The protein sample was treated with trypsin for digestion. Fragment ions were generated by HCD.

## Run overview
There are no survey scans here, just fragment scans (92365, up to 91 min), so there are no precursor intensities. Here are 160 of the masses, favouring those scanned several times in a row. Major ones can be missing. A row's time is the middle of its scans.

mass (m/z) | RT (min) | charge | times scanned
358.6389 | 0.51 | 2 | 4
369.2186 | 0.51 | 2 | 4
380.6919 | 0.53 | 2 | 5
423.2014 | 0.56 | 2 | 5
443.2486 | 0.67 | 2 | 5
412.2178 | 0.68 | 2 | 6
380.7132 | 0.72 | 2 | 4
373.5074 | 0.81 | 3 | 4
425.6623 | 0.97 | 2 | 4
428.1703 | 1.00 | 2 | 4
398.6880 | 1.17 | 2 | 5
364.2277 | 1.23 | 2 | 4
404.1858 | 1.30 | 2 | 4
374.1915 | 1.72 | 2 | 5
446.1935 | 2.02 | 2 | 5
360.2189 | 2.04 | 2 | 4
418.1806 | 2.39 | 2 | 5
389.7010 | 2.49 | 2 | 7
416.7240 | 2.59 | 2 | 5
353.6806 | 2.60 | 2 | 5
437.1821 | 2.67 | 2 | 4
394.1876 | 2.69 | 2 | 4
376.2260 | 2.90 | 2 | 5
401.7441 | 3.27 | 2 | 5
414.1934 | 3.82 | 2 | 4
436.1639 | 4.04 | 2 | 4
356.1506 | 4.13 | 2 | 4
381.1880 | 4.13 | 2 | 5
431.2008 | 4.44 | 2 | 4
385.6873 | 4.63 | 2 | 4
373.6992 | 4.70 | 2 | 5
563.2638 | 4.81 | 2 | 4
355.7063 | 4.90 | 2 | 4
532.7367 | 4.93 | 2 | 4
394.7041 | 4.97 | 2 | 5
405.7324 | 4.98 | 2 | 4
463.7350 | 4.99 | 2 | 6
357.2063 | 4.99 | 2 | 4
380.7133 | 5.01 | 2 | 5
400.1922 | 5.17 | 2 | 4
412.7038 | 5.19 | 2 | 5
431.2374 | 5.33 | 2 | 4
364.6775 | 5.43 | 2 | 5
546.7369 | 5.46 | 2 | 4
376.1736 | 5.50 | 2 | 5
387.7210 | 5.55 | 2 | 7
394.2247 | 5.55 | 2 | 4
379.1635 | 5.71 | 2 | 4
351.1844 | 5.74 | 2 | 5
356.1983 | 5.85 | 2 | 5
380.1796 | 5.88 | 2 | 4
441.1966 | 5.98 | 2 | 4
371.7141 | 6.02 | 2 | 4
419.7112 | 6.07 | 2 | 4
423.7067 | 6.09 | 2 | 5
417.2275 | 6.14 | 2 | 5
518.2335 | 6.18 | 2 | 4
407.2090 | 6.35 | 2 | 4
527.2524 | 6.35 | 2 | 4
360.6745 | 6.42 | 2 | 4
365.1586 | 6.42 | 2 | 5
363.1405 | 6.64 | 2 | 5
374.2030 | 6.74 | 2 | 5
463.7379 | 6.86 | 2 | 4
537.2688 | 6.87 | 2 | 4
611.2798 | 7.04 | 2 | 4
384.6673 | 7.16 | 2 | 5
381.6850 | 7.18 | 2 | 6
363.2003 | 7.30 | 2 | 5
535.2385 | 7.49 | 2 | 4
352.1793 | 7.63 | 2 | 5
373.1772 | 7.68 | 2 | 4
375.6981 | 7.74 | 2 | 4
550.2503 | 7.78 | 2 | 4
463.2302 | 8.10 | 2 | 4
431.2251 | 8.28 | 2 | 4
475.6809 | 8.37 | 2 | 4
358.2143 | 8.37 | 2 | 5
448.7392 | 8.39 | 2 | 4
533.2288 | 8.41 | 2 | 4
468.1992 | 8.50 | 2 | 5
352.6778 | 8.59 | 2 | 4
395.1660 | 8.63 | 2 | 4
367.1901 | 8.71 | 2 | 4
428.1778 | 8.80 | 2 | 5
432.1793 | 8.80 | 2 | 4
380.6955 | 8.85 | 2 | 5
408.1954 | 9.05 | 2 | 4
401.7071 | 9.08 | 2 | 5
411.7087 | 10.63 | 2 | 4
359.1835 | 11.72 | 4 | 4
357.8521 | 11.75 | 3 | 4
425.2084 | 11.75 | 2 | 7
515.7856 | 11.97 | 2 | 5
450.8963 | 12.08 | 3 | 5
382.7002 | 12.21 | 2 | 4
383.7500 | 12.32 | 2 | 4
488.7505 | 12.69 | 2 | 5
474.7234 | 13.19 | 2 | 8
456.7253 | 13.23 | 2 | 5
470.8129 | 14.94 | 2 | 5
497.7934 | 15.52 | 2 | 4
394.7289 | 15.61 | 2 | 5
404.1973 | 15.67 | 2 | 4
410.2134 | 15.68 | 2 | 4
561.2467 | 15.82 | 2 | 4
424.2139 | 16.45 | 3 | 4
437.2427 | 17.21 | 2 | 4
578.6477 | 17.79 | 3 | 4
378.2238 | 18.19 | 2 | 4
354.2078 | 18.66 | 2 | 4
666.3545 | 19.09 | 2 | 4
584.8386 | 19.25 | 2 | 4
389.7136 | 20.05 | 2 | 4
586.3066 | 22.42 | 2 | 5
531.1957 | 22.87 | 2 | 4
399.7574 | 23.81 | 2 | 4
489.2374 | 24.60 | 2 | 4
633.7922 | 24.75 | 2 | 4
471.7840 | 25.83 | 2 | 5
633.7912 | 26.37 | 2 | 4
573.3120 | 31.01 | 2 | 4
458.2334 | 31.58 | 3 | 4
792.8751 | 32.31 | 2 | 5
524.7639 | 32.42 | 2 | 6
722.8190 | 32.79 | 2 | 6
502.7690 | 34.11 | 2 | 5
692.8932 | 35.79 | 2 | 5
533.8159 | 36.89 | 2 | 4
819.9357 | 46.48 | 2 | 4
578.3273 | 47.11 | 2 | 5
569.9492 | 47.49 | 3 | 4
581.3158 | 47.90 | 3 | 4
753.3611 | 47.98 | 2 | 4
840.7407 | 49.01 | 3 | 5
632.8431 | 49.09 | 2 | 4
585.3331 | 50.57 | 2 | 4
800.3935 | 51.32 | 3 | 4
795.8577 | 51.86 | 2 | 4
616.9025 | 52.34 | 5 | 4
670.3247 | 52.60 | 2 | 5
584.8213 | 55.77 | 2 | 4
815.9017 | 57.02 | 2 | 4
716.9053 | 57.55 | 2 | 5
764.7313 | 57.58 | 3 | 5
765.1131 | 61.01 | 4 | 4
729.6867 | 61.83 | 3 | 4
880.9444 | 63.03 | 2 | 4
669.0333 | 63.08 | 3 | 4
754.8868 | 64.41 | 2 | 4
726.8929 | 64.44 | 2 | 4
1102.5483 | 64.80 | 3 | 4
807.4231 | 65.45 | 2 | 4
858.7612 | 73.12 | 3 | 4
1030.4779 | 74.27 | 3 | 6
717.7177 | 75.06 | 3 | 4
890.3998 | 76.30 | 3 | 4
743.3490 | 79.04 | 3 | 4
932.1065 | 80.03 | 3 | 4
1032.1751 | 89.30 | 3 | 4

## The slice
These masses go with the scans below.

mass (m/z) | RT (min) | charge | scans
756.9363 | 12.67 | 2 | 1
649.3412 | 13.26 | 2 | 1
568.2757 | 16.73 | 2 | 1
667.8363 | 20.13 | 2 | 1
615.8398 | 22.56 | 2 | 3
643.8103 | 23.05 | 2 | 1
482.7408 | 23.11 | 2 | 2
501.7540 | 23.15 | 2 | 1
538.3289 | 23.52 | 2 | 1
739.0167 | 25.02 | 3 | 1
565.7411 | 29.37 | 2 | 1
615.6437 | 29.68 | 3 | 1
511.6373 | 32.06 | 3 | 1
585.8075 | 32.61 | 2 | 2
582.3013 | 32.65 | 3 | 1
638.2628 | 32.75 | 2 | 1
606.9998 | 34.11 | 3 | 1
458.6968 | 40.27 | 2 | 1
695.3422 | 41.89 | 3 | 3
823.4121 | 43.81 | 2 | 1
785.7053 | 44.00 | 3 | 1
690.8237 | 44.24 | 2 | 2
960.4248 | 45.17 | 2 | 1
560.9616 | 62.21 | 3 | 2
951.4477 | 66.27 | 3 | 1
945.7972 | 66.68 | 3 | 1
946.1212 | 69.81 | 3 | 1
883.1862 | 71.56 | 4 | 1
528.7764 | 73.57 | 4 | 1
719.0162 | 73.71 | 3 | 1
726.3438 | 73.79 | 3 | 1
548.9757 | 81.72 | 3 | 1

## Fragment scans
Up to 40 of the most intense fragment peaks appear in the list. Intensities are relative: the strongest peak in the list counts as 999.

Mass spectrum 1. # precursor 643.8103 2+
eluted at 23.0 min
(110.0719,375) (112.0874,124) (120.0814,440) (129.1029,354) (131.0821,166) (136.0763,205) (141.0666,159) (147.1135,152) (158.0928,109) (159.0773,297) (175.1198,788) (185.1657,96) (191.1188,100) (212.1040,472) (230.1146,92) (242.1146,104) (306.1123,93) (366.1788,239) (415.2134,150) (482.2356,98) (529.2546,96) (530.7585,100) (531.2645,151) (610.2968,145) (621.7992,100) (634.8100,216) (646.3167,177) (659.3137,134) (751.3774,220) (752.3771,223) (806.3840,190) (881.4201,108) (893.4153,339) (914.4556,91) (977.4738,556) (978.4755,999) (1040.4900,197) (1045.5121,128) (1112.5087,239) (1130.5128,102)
Peak identities: imm R-NH3 112.0874 | imm F 120.0814 | a2 131.0821 | b2-H2O 141.0666 | y1-NH3 158.0928 | b2 159.0773 | y1 175.1198 | b3-H2O 212.1040 | b3 230.1146 | y8(2+) 529.2546 | prec-H2O(2+) 634.8100 | y5-NH3 659.3137 | y6-NH3 806.3840 | y7-NH3 893.4153 | y8-NH3 1040.4900 | b10 1112.5087
Best match: GTAFSFTERDR
Posterior probability: 0.90

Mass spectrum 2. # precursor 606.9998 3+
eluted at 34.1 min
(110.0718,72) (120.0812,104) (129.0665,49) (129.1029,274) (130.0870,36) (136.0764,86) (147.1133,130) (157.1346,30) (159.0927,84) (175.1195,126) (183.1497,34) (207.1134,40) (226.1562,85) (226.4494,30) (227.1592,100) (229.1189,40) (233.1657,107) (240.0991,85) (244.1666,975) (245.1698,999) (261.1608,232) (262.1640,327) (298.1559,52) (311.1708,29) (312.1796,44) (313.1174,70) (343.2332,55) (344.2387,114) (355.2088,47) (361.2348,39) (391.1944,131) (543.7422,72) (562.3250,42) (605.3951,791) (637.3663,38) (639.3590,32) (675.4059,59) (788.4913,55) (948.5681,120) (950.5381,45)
Peak identities: imm H 110.0718 | y1-H2O 129.1029 | y1-NH3 130.0870 | y1 147.1133 | imm W 159.0927 | b2-H2O 240.0991 | y3 355.2088 | y6 639.3590 | y9 948.5681
Best match: EQVEAWKPIVNAVHAK
Posterior probability: 0.90

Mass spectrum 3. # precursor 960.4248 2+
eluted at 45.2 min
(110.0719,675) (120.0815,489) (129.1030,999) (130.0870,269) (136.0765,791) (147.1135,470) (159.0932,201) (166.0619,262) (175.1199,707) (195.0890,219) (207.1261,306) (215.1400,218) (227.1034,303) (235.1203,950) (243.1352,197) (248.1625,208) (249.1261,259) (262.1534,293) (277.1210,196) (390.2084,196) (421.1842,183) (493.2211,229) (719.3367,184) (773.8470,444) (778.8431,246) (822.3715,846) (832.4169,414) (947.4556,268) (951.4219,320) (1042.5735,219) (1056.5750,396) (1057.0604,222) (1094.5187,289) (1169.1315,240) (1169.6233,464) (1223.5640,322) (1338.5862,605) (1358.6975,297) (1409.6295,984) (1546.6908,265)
Peak identities: imm H 110.0719 | imm F 120.0815 | y1 175.1199 | internal PH-CO 207.1261 | internal LE-CO 215.1400 | internal PH 235.1203 | internal LE 243.1352 | a2 249.1261 | y2 262.1534 | b2 277.1210 | internal PHAD 421.1842 | b4-H2O 493.2211 | y6 719.3367 | y13(2+) 773.8470 | y14(2+) 822.3715 | y7 832.4169 | y8 947.4556 | prec-H2O(2+) 951.4219 | y9 1094.5187 | y10 1223.5640 | y11 1338.5862 | y12 1409.6295 | y13 1546.6908
Best match: EFPHADEFDLEQAESR
Posterior probability: 0.99

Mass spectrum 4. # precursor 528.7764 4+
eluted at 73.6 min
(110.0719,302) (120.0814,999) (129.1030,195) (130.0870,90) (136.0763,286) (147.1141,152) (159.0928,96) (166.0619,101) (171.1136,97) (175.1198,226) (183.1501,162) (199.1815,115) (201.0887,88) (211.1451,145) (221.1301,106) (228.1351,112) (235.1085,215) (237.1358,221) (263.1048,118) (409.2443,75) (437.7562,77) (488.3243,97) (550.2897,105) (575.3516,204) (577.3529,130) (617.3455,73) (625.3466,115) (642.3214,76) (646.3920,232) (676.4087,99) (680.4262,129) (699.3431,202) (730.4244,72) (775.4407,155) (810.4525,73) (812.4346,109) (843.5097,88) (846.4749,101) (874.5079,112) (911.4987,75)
Peak identities: imm H 110.0719 | imm F 120.0814 | imm Y 136.0763 | y1 175.1198 | y7(2+) 409.2443 | y8(2+) 437.7562 | y11(2+) 625.3466 | y6 680.4262 | y8 874.5079
Best match: YGLVDDTVDFIGHALALHR
Posterior probability: 0.90

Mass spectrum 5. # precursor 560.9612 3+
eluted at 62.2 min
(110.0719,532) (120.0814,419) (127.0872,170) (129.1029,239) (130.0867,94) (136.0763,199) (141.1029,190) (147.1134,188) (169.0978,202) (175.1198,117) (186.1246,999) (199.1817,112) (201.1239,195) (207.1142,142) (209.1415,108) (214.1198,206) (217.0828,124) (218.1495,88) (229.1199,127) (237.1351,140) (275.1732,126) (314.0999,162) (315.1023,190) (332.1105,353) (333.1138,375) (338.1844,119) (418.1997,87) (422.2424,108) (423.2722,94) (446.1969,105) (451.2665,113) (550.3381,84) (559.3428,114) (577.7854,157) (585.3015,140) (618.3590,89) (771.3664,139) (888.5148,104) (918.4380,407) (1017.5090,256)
Peak identities: imm H 110.0719 | imm F 120.0814 | y1-H2O 129.1029 | y1-NH3 130.0867 | imm Y 136.0763 | y1 147.1134 | a2 186.1246 | y2-NH3 201.1239 | internal HV-CO 209.1415 | b2 214.1198 | y2 218.1495 | internal HV 237.1351 | y3 275.1732 | internal SLH 338.1844 | y4 422.2424 | internal LSLH 451.2665 | y10(2+) 577.7854 | y5 585.3015 | y7 771.3664 | y8 918.4380 | y9 1017.5090
Best match: NVLSLHVFADYFGAK
Posterior probability: 0.99

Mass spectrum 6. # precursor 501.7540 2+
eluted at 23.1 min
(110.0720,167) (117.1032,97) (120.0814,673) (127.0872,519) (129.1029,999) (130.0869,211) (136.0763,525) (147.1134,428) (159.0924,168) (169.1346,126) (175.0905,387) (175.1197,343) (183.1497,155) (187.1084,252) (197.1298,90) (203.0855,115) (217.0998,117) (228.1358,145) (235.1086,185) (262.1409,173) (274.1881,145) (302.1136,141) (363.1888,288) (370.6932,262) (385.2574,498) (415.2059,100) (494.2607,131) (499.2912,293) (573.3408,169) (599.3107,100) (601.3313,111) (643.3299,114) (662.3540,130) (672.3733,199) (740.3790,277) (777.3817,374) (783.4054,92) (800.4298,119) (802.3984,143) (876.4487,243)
Peak identities: a2 175.0905 | y1 175.1197 | b2 203.0855 | y3 385.2574 | y5 601.3313 | y6 672.3733 | y7-NH3 783.4054 | y7 800.4298
Best match: AMQATDPLR
Posterior probability: 0.99

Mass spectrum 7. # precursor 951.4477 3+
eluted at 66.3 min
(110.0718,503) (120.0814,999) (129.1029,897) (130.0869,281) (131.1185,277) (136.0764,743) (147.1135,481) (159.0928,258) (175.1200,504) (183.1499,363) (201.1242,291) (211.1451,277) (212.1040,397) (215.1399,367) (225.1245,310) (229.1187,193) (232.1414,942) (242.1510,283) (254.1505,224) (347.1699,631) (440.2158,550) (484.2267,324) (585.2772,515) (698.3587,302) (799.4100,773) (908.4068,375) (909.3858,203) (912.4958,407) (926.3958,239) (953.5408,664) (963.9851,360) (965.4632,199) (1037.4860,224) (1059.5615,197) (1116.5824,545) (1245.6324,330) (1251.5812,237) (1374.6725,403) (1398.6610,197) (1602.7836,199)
Peak identities: imm H 110.0718 | imm F 120.0814 | imm Y 136.0764 | y1 175.1200 | internal ID-CO 201.1242 | internal PN 212.1040 | internal IT 215.1399 | internal ID 229.1187 | y2 232.1414 | b3-H2O 254.1505 | y3 347.1699 | internal PNID 440.2158 | y4 484.2267 | y5 585.2772 | y6 698.3587 | y7 799.4100 | y8 912.4958 | b9 926.3958 | y17(2+) 963.9851 | y9 1059.5615 | y10 1116.5824 | y11 1245.6324 | y12 1374.6725 | y14 1602.7836
Best match: LGTM(ox)GEYGTPNIDIEEGFITITHN(deam)GR
Posterior probability: 0.98

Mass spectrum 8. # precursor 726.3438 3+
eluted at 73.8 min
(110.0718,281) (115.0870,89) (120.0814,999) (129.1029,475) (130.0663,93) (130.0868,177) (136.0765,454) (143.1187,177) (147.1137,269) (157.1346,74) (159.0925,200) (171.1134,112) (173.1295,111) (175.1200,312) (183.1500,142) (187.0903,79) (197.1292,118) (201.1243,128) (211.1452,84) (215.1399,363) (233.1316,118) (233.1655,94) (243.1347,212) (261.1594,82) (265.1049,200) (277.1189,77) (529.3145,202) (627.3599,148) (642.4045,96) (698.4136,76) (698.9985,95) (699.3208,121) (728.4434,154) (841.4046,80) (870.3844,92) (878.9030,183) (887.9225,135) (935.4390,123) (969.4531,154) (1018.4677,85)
Peak identities: a2 115.0870 | imm F 120.0814 | imm Y 136.0765 | y1 175.1200 | y5 529.3145 | y6 642.4045 | y15(2+) 887.9225 | y16(2+) 969.4531
Best match: AAPYDVYDQLDFDIPVGTR and a sodium ion in place of a proton (+21.982 Da), position not fixed by the fragments
Posterior probability: 0.40
Other possibilities: anything else - 0.60

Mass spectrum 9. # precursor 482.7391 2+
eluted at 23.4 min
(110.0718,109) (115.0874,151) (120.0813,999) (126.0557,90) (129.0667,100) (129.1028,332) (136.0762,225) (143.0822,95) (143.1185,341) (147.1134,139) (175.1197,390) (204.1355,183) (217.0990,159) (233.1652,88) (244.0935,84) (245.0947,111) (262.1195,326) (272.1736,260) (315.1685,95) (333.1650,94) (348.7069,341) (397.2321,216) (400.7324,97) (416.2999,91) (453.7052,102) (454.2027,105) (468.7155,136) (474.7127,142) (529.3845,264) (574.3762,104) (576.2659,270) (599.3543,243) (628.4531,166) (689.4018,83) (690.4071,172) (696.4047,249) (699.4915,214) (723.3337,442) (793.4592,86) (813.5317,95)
Peak identities: imm F 120.0813 | b2 129.0667 | y1-H2O 129.1028 | y1 147.1134 | y2 204.1355 | y3-H2O 315.1685 | y5 576.2659 | y6 723.3337
Best match: AGLFNEEGK
Posterior probability: 0.99

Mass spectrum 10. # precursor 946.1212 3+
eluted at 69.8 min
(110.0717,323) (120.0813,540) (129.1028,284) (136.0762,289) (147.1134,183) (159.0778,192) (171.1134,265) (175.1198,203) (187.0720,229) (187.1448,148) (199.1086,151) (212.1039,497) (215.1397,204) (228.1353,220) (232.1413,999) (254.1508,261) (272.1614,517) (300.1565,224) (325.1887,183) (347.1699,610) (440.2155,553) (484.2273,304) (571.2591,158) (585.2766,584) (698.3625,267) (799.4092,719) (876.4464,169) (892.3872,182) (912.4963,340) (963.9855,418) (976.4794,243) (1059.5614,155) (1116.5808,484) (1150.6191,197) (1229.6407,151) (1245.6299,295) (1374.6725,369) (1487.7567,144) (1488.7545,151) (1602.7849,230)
Relative to scan 7, the neutral mass is about 15.98 Da lighter. The peaks in common include that scan's y7, y8, y9, y10, y11, y12, y14 and y17(2+).
Peak identities: imm H 110.0717 | imm F 120.0813 | imm Y 136.0762 | internal GT 159.0778 | b2 171.1134 | y1 175.1198 | internal GE 187.0720 | internal IT-CO 187.1448 | internal TP 199.1086 | internal PN 212.1039 | internal IT 215.1397 | internal NI 228.1353 | y2 232.1413 | b3-H2O 254.1508 | b3 272.1614 | internal PNI 325.1887 | y3 347.1699 | internal PNID 440.2155 | y4 484.2273 | b6-H2O 571.2591 | y5 585.2766 | y6 698.3625 | y7 799.4092 | b9-H2O 892.3872 | y8 912.4963 | y17(2+) 963.9855 | y9 1059.5614 | y10 1116.5808 | y11 1245.6299 | y12 1374.6725 | y13 1487.7567 | y13+i 1488.7545 | y14 1602.7849
Best match: LGTMGEYGTPNIDIEEGFITITHN(deam)GR
Posterior probability: 0.98

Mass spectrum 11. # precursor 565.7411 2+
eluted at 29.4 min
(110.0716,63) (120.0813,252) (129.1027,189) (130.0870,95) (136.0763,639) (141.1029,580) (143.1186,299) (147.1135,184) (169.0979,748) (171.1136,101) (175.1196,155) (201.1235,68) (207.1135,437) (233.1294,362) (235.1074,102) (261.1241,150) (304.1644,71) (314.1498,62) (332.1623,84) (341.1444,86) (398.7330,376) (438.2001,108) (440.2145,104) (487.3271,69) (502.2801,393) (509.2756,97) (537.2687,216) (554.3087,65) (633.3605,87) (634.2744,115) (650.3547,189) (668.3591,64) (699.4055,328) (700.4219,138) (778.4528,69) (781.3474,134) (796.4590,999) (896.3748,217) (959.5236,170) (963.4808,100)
Peak identities: imm F 120.0813 | y1 175.1196 | a2 207.1135 | b2 235.1074 | y2 304.1644 | y5 634.2744 | y6 781.3474 | y7 896.3748
Best match: SFDFSNEER
Posterior probability: 0.99
Likely interfering peptide: APYPPDQVIK (2+, m/z 564.31): y1 147.1135 | b2 169.0979 | b3 332.1623 | y4 487.3271 | y6 699.4055 | y7 796.4590 | y8 959.5236

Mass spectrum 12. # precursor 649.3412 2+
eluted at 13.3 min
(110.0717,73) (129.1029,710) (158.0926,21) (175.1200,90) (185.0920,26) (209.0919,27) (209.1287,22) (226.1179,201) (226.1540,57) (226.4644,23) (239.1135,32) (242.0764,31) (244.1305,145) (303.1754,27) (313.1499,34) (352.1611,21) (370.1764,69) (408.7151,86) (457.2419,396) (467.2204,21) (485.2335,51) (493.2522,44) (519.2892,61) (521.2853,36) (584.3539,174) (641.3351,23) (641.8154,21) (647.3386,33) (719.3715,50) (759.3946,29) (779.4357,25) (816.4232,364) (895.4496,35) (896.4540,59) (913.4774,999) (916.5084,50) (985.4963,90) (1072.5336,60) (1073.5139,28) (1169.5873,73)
Peak identities: y1-NH3 158.0926 | y1 175.1200 | b2-NH3 209.1287 | b2 226.1540 | y8(2+) 493.2522 | y6 759.3946 | y8 985.4963 | y9 1072.5336 | y10 1169.5873
Best match: KPSPEVEEQVR
Posterior probability: 0.90

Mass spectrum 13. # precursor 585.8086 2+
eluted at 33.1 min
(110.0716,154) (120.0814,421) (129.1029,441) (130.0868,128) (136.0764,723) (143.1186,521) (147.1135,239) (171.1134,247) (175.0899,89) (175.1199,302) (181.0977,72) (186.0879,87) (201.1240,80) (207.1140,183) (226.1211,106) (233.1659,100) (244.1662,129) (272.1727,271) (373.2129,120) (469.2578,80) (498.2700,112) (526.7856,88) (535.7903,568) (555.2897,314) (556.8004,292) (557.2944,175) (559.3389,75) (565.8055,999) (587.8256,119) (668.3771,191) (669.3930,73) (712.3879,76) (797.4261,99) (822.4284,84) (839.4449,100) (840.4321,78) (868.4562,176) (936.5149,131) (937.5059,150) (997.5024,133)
Peak identities: a2 143.1186 | b2 171.1134 | y1 175.1199 | y2 272.1727 | y4 498.2700 | y5 555.2897 | y6 668.3771 | y7 797.4261 | y8 868.4562 | y9 997.5024
Best match: GIEAELGPEPR via the M+3 peak
Posterior probability: 0.99

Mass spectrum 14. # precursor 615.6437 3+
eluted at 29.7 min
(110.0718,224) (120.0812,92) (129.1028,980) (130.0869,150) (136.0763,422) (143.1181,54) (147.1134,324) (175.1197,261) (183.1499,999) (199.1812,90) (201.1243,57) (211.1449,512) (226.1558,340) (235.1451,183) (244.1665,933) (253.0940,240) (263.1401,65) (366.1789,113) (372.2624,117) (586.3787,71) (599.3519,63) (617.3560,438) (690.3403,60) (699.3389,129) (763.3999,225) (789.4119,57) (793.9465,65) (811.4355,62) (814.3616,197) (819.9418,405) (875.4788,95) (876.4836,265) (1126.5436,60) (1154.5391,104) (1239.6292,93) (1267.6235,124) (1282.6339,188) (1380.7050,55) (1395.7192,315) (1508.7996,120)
Peak identities: imm H 110.0718 | y1-H2O 129.1028 | y1-NH3 130.0869 | imm Y 136.0763 | y1 147.1134 | b2 253.0940 | b3 366.1789 | y5 699.3389
Best match: DHLLAASTVTHPEYYK
Posterior probability: 0.90

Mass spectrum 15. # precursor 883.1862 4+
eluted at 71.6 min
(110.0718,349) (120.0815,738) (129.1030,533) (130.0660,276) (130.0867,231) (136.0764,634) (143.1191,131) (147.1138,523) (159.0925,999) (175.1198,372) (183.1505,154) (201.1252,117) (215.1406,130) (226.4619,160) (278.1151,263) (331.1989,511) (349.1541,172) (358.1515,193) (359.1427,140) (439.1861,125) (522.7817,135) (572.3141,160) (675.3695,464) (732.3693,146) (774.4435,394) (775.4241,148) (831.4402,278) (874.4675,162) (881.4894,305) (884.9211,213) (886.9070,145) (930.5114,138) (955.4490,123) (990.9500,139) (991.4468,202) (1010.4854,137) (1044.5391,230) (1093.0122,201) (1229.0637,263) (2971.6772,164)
Peak identities: imm H 110.0718 | y1-H2O 129.1030 | y1-NH3 130.0867 | imm Y 136.0764 | y1 147.1138 | imm W 159.0925 | b3-H2O(2+) 175.1198 | internal SL 201.1252 | y3 331.1989 | internal PPED 439.1861 | b9(2+) 522.7817 | b10(2+) 572.3141 | y7 675.3695 | b6 732.3693 | y8 774.4435 | b7 831.4402 | b8 930.5114 | b9 1044.5391 | y19(2+) 1093.0122 | b21(2+) 1229.0637
Best match: IRPSDYVVNVAMNMQHYPPEDWLVGSSLPSK
Posterior probability: 0.90

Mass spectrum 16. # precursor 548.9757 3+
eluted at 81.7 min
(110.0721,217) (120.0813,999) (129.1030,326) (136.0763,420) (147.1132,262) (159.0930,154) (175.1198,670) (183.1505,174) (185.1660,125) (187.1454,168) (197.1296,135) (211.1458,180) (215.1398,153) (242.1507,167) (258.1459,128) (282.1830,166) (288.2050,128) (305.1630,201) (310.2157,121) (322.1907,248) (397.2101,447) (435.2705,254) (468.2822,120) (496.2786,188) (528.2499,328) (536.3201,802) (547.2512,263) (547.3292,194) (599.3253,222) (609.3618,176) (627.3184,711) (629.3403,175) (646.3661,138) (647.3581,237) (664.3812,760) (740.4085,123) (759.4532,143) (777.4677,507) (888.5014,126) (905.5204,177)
Peak identities: imm F 120.0813 | y1 175.1198 | internal PL-CO 183.1505 | internal TI-CO 187.1454 | internal TI-H2O 197.1296 | internal PL 211.1458 | internal TI 215.1398 | internal LQ 242.1507 | internal PLA 282.1830 | y2-NH3 305.1630 | y2 322.1907 | internal PLAD 397.2101 | y3 435.2705 | internal PLADV 496.2786 | b5 528.2499 | y4 536.3201 | a6 599.3253 | internal PLADVL 609.3618 | b6 627.3184 | y5-H2O 646.3661 | y5-NH3 647.3581 | y5 664.3812 | b7 740.4085 | y6-H2O 759.4532 | y6 777.4677 | y7-NH3 888.5014 | y7 905.5204
Best match: MPLADVLQLQTIFR
Posterior probability: 0.99

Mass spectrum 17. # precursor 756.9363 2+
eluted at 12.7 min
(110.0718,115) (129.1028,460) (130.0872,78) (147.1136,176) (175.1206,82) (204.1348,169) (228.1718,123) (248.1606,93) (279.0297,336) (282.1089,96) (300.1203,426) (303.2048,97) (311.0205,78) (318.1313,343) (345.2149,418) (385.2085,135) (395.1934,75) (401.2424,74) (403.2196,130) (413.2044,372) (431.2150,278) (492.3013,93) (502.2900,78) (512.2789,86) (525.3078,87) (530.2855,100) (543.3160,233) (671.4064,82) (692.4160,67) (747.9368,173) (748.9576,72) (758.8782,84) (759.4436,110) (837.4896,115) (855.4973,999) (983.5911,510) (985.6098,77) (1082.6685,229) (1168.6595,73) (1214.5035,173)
Peak identities: y1-H2O 129.1028 | y1-NH3 130.0872 | y1 147.1136 | internal VK 228.1718 | y2 248.1606 | b3-H2O 300.1203 | b3 318.1313 | y3 345.2149 | internal STLV 401.2424 | a4 403.2196 | b4-H2O 413.2044 | b4 431.2150 | y9(2+) 492.3013 | a5 502.2900 | b5-H2O 512.2789 | y5-H2O 525.3078 | b5 530.2855 | y5 543.3160 | y6 671.4064 | y13(2+) 692.4160 | prec-H2O(2+) 747.9368 | y8-H2O 837.4896 | y8 855.4973 | y9 983.5911 | y10 1082.6685 | b11 1168.6595
Best match: ESTLVKPSKPTPTK
Posterior probability: 0.99

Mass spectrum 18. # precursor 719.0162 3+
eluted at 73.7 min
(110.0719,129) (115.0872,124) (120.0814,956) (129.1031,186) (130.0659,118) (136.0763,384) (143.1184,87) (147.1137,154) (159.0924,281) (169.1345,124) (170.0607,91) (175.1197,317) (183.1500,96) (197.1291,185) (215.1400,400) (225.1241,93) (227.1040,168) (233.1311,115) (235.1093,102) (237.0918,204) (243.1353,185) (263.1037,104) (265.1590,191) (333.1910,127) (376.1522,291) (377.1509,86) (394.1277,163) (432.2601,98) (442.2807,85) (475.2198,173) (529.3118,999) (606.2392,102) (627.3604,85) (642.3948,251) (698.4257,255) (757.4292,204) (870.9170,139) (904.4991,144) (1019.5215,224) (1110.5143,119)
Peak identities: a2 115.0872 | imm F 120.0814 | imm Y 136.0763 | internal PV-CO 169.1345 | y1 175.1197 | internal PV 197.1291 | internal DF-CO 235.1093 | internal DF 263.1037 | y5(2+) 265.1590 | y3 333.1910 | internal PYD 376.1522 | y4 432.2601 | internal PYDV 475.2198 | y5 529.3118 | y6 642.3948 | y7 757.4292 | y8 904.4991 | y9 1019.5215
Best match: AAPYDVYDQLDFDIPVGTR
Posterior probability: 0.90

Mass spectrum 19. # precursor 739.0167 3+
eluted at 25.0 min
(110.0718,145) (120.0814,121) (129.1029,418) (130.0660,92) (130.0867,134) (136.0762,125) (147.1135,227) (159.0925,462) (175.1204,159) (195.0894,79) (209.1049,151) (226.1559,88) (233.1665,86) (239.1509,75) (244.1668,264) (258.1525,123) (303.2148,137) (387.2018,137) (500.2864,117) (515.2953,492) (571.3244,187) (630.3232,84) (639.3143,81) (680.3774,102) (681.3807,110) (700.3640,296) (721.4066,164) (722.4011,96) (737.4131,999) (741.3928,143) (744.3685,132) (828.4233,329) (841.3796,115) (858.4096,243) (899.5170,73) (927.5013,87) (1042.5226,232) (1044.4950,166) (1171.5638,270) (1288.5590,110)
Peak identities: y1-H2O 129.1029 | y1-NH3 130.0867 | y1 147.1135 | imm W 159.0925 | y2 303.2148 | b3 387.2018 | b4 500.2864 | y4 515.2953 | b5 571.3244 | y5 630.3232 | b6 700.3640 | y6 744.3685 | b7 828.4233 | y7-NH3 841.3796 | y7 858.4096 | b8 927.5013 | b9 1042.5226 | y8 1044.4950 | b10 1171.5638 | y10 1288.5590
Best match: TREIAEQVDEWNNDPDRK
Posterior probability: 0.99

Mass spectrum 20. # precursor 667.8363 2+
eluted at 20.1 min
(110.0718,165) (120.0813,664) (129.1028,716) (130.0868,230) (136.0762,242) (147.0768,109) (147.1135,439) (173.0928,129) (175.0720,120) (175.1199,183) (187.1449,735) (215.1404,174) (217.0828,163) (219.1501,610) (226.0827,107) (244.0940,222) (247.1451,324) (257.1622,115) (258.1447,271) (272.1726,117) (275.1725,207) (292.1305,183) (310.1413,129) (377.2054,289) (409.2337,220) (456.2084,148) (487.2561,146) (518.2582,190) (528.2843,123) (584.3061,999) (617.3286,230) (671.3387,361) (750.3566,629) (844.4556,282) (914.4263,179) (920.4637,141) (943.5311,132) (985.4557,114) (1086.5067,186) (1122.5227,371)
Peak identities: y1-H2O 129.1028 | y1-NH3 130.0868 | a2 147.0768 | y1 147.1135 | b2 175.0720 | b3-H2O 244.0940 | y2-H2O 257.1622 | y2-NH3 258.1447 | y2 275.1725 | y4 518.2582 | y5 617.3286 | y7 844.4556 | y8 943.5311
Best match: SSSEVNIVNEQK via the M+1 peak
Posterior probability: 0.99

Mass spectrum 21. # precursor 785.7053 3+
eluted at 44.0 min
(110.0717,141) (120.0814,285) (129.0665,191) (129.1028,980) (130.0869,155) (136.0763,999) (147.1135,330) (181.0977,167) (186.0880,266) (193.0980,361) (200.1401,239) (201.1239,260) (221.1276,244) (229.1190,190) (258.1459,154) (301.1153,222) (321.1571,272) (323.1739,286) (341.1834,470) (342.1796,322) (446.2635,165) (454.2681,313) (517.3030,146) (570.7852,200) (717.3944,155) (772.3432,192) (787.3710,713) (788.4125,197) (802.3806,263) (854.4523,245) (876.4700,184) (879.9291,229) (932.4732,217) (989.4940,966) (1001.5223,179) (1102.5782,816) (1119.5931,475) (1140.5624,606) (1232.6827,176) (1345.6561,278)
Peak identities: imm H 110.0717 | imm F 120.0814 | b2 129.0665 | y1-H2O 129.1028 | y1-NH3 130.0869 | imm Y 136.0763 | y1 147.1135 | b3 186.0880 | internal GQD 301.1153 | internal NNL 342.1796 | y6 717.3944 | y7 854.4523 | y15(2+) 879.9291 | y8 1001.5223 | y11 1345.6561
Best match: GAGYTFGQDISEQFHQTNNLK
Posterior probability: 0.90

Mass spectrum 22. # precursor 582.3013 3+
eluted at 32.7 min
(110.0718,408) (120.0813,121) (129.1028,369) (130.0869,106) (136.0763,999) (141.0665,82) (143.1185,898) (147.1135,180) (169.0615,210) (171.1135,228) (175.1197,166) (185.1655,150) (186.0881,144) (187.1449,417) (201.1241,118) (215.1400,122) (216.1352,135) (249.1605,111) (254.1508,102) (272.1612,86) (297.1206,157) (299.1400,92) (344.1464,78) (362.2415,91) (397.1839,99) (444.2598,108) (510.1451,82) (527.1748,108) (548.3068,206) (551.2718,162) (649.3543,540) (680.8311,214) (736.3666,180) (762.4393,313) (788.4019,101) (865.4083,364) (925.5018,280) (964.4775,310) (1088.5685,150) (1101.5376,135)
Peak identities: no ion series assigned
Best match: none found

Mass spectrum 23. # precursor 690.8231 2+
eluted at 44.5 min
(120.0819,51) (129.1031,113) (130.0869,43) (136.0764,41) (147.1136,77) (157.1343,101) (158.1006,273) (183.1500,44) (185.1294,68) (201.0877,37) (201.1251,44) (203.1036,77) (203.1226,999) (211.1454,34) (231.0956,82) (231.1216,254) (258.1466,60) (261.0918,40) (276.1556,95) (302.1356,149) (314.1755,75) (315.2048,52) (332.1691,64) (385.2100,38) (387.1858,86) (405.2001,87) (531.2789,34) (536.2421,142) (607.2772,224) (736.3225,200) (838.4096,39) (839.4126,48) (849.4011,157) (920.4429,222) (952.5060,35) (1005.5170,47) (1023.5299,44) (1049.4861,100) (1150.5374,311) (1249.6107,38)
Peak identities: y1-H2O 129.1031 | y1-NH3 130.0869 | y1 147.1136 | internal AL-CO 157.1343 | internal AL 185.1294 | internal EA 201.0877 | internal VT 201.1251 | a2 203.1226 | y2-H2O 258.1466 | internal ME 261.0918 | y2 276.1556 | internal TEA 302.1356 | internal EAL 314.1755 | b3 332.1691 | internal ALEA 385.2100 | y3-H2O 387.1858 | y3 405.2001 | y4 536.2421 | y5 607.2772 | y6 736.3225 | y7 849.4011 | y8 920.4429 | y9 1049.4861 | y10 1150.5374 | y11 1249.6107
Best match: MVTEALEAMEEK
Posterior probability: 0.99

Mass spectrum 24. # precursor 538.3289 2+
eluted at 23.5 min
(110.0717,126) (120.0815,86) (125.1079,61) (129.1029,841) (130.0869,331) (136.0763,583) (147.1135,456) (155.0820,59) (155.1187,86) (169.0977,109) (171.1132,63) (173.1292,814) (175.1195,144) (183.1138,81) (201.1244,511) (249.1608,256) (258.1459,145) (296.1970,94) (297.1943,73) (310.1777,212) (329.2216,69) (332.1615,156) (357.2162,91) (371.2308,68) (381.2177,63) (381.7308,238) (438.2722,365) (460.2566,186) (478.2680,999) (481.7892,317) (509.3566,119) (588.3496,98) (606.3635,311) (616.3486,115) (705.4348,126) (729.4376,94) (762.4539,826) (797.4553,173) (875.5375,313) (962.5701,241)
Peak identities: y1-H2O 129.1029 | y1-NH3 130.0869 | imm Y 136.0763 | y1 147.1135 | internal PA 169.0977 | internal LG 171.1132 | a2 173.1292 | b2-H2O 183.1138 | b2 201.1244 | internal SLG 258.1459 | b3-H2O 296.1970 | internal KPA 297.1943 | y2 310.1777 | internal PAY 332.1615 | internal SLGV 357.2162 | b4 371.2308 | y3 381.2177 | y7(2+) 381.7308 | y8(2+) 438.2722 | y4-H2O 460.2566 | y4 478.2680 | y9(2+) 481.7892 | y5 606.3635 | y6 705.4348 | y7 762.4539 | y8 875.5375 | y9 962.5701
Best match: LSLGVKPAYK
Posterior probability: 0.99

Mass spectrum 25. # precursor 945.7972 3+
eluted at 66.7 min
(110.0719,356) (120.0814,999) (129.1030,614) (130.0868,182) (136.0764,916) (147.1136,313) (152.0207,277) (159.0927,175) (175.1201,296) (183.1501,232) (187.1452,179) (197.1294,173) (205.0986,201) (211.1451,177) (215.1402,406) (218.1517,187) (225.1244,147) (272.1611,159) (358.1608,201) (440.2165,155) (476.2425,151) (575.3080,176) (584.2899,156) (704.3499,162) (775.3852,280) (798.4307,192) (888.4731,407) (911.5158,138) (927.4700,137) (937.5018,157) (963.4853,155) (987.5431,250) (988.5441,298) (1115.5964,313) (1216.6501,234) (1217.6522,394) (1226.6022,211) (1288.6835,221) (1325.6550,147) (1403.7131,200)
Compared with scan 10, this peptide measures about 0.97 Da lighter. The peaks in common include that scan's b3 and y1. Moved by the same mass, divided by the ion's charge: that scan's y7 to 798.4307, y8 to 911.5158, y10 to 1115.5964, y17(2+) to 963.4853.
Peak identities: imm H 110.0719 | imm F 120.0814 | imm Y 136.0764 | y1 175.1201 | b3 272.1611 | internal DIE 358.1608 | internal PNID 440.2165 | y5 584.2899 | y7 798.4307 | y8 911.5158 | y17(2+) 963.4853 | y10 1115.5964
Best match: LGTMGEYGTPNIDIEEGFITITHNGR
Posterior probability: 0.75
Other possibilities: LGTMGEYGTPNIDIEEGFLTITHNGR - 0.15
These differ only by I and L, which have the same mass.

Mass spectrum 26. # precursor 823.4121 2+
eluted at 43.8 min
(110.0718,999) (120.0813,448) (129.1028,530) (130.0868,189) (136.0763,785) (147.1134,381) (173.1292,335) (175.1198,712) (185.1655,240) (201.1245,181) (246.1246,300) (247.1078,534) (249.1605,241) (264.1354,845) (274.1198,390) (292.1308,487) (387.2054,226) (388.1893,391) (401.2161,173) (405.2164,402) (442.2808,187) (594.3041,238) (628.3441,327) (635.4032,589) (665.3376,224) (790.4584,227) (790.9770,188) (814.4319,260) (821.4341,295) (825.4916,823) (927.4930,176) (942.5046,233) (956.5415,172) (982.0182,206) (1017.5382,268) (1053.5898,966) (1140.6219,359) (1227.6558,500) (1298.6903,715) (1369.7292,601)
Peak identities: imm F 120.0813 | a2 173.1292 | y1 175.1198 | b2 201.1245 | y3 401.2161 | y8 927.4930
Best match: SIGGFQEGIQVEPER
Posterior probability: 0.50
Other possibilities: anything else - 0.50

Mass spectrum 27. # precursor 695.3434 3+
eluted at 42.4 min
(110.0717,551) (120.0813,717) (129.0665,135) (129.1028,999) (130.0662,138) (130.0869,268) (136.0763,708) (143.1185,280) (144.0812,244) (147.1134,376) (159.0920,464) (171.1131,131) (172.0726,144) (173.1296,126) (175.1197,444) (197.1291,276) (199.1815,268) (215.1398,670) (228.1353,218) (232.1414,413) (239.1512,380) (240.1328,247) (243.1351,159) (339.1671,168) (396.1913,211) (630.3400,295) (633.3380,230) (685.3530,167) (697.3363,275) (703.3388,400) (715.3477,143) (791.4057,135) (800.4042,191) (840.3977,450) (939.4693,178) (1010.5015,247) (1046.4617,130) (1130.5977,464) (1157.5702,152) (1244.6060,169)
Peak identities: imm H 110.0717 | imm F 120.0813 | internal GA 129.0665 | internal GI-CO 143.1185 | internal GI 171.1131 | internal NG 172.0726 | y1 175.1197 | a2 215.1398 | internal IN 228.1353 | y2 232.1414 | b2 243.1351 | b3-H2O 339.1671 | b4-H2O 396.1913 | y6 703.3388 | y13(2+) 715.3477 | y15(2+) 800.4042 | y7 840.3977 | y8 939.4693 | y9 1010.5015 | y10 1157.5702
Best match: EINGAGINASFAVHQDIDGR
Posterior probability: 0.99

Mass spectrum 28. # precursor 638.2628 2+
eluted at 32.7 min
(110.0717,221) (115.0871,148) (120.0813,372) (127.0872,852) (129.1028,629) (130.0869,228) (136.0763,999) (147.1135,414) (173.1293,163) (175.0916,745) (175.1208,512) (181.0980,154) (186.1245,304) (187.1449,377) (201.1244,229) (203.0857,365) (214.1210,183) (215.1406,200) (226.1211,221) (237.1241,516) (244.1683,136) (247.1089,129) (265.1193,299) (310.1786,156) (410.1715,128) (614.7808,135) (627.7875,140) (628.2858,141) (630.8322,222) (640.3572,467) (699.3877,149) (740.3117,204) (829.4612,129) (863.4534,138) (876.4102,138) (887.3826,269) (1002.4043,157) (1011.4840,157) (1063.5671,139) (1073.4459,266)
Peak identities: imm F 120.0813 | y1-H2O 129.1028 | y1-NH3 130.0869 | imm Y 136.0763 | y1 147.1135 | a2 175.0916 | b2 203.0857 | y2 310.1786 | y6 740.3117 | y7 887.3826 | y8 1002.4043 | y9 1073.4459
Best match: AMADFGDEEYK
Posterior probability: 0.99

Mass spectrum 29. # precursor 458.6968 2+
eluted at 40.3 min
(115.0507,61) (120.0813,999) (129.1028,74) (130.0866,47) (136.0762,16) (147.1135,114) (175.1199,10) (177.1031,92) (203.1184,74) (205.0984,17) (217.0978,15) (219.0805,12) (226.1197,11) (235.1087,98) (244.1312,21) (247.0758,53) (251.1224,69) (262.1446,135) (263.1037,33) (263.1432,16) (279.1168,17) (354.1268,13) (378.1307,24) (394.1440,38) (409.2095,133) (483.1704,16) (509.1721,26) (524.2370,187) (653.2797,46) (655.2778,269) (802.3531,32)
Peak identities: b2 115.0507 | imm F 120.0813 | y1-H2O 129.1028 | y1-NH3 130.0866 | y1 147.1135 | internal GF-CO 177.1031 | internal GF 205.0984 | internal MD-CO 219.0805 | internal DF-CO 235.1087 | y2-H2O 244.1312 | internal MD 247.0758 | internal FM-CO 251.1224 | internal DF 263.1037 | internal FM 279.1168 | internal DFD 378.1307 | internal FMD 394.1440 | y3 409.2095 | internal MDFD 509.1721 | y4 524.2370 | y5 655.2778 | y6 802.3531
Best match: GGFMDFDK
Posterior probability: 0.99

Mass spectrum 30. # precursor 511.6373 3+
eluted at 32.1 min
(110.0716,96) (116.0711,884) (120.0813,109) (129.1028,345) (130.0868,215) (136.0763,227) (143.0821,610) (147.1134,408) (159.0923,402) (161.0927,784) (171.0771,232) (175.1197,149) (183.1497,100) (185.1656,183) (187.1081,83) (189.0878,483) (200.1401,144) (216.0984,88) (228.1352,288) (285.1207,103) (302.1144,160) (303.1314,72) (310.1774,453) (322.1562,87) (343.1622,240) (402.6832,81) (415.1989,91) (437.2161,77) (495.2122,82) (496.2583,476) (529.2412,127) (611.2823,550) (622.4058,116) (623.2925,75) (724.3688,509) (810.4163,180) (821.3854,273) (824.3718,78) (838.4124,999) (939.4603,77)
Peak identities: imm H 110.0716 | y1-H2O 129.1028 | y1-NH3 130.0868 | y1 147.1134 | y5 622.4058
Best match: TPLLLQMNPIHKK
Posterior probability: 0.60
Other possibilities: anything else - 0.40

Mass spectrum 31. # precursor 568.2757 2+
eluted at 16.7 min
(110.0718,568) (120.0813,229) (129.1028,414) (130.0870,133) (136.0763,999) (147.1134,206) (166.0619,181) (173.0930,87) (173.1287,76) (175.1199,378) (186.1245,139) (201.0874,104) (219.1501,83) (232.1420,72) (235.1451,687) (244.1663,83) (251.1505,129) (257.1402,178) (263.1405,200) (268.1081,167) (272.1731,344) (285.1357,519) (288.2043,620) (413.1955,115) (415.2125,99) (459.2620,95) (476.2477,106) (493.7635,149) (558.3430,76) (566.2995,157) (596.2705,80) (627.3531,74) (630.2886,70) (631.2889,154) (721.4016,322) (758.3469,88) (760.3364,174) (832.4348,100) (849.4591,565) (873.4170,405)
Peak identities: imm H 110.0718 | y1-H2O 129.1028 | y1-NH3 130.0870 | imm Y 136.0763 | y1 147.1134 | a2 235.1451 | b2 263.1405 | y3 415.2125 | y5 631.2889 | y6 760.3364 | y7 873.4170
Best match: YVLESEHMK
Posterior probability: 0.99

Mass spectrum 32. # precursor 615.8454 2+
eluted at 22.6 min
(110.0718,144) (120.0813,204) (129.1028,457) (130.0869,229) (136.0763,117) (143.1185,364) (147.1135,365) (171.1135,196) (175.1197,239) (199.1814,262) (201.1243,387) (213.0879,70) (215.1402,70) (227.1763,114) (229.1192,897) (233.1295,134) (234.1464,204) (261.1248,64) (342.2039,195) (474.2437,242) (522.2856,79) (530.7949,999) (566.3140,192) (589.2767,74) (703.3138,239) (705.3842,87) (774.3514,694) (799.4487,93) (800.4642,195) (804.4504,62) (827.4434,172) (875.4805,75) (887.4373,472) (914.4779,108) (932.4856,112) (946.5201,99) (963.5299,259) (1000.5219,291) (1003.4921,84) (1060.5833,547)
Peak identities: y1-H2O 129.1028 | y1-NH3 130.0869 | imm Y 136.0763 | a2 143.1185 | y1 147.1135 | b2 171.1135 | y2 234.1464 | y9-NH3(2+) 522.2856 | y9(2+) 530.7949 | y10(2+) 566.3140 | y7 800.4642 | y8 963.5299 | y9 1060.5833
Best match: VAPYERPALSK
Posterior probability: 0.99

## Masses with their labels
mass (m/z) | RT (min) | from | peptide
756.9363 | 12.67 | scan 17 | ESTLVKPSKPTPTK
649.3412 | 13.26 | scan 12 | KPSPEVEEQVR
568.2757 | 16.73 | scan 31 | YVLESEHMK
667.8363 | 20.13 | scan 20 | SSSEVNIVNEQK via the M+1 peak
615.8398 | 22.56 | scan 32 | VAPYERPALSK
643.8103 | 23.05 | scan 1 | GTAFSFTERDR
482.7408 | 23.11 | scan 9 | AGLFNEEGK
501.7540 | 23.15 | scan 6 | AMQATDPLR
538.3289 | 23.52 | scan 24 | LSLGVKPAYK
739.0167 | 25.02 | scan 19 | TREIAEQVDEWNNDPDRK
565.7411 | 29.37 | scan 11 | SFDFSNEER
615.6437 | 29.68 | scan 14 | DHLLAASTVTHPEYYK
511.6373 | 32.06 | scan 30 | TPLLLQMNPIHKK (uncertain)
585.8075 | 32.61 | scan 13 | GIEAELGPEPR via the M+3 peak
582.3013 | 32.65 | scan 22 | unassigned
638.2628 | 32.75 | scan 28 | AMADFGDEEYK
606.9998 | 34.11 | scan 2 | EQVEAWKPIVNAVHAK
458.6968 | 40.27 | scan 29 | GGFMDFDK
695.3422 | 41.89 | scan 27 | EINGAGINASFAVHQDIDGR
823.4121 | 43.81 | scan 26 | SIGGFQEGIQVEPER (uncertain)
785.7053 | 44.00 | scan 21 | GAGYTFGQDISEQFHQTNNLK
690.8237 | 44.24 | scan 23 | MVTEALEAMEEK
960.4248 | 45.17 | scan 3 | EFPHADEFDLEQAESR
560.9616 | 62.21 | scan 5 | NVLSLHVFADYFGAK
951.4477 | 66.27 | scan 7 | LGTM(ox)GEYGTPNIDIEEGFITITHN(deam)GR
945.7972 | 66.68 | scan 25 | LGTMGEYGTPNIDIEEGFITITHNGR (I or L uncertain)
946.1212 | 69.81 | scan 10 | LGTMGEYGTPNIDIEEGFITITHN(deam)GR
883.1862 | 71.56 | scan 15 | IRPSDYVVNVAMNMQHYPPEDWLVGSSLPSK
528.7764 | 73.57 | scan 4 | YGLVDDTVDFIGHALALHR
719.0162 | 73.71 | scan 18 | AAPYDVYDQLDFDIPVGTR
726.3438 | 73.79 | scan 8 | AAPYDVYDQLDFDIPVGTR, carrying a sodium ion in place of a proton (+21.982 Da) at an undetermined site (only a guess)
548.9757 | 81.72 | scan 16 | MPLADVLQLQTIFR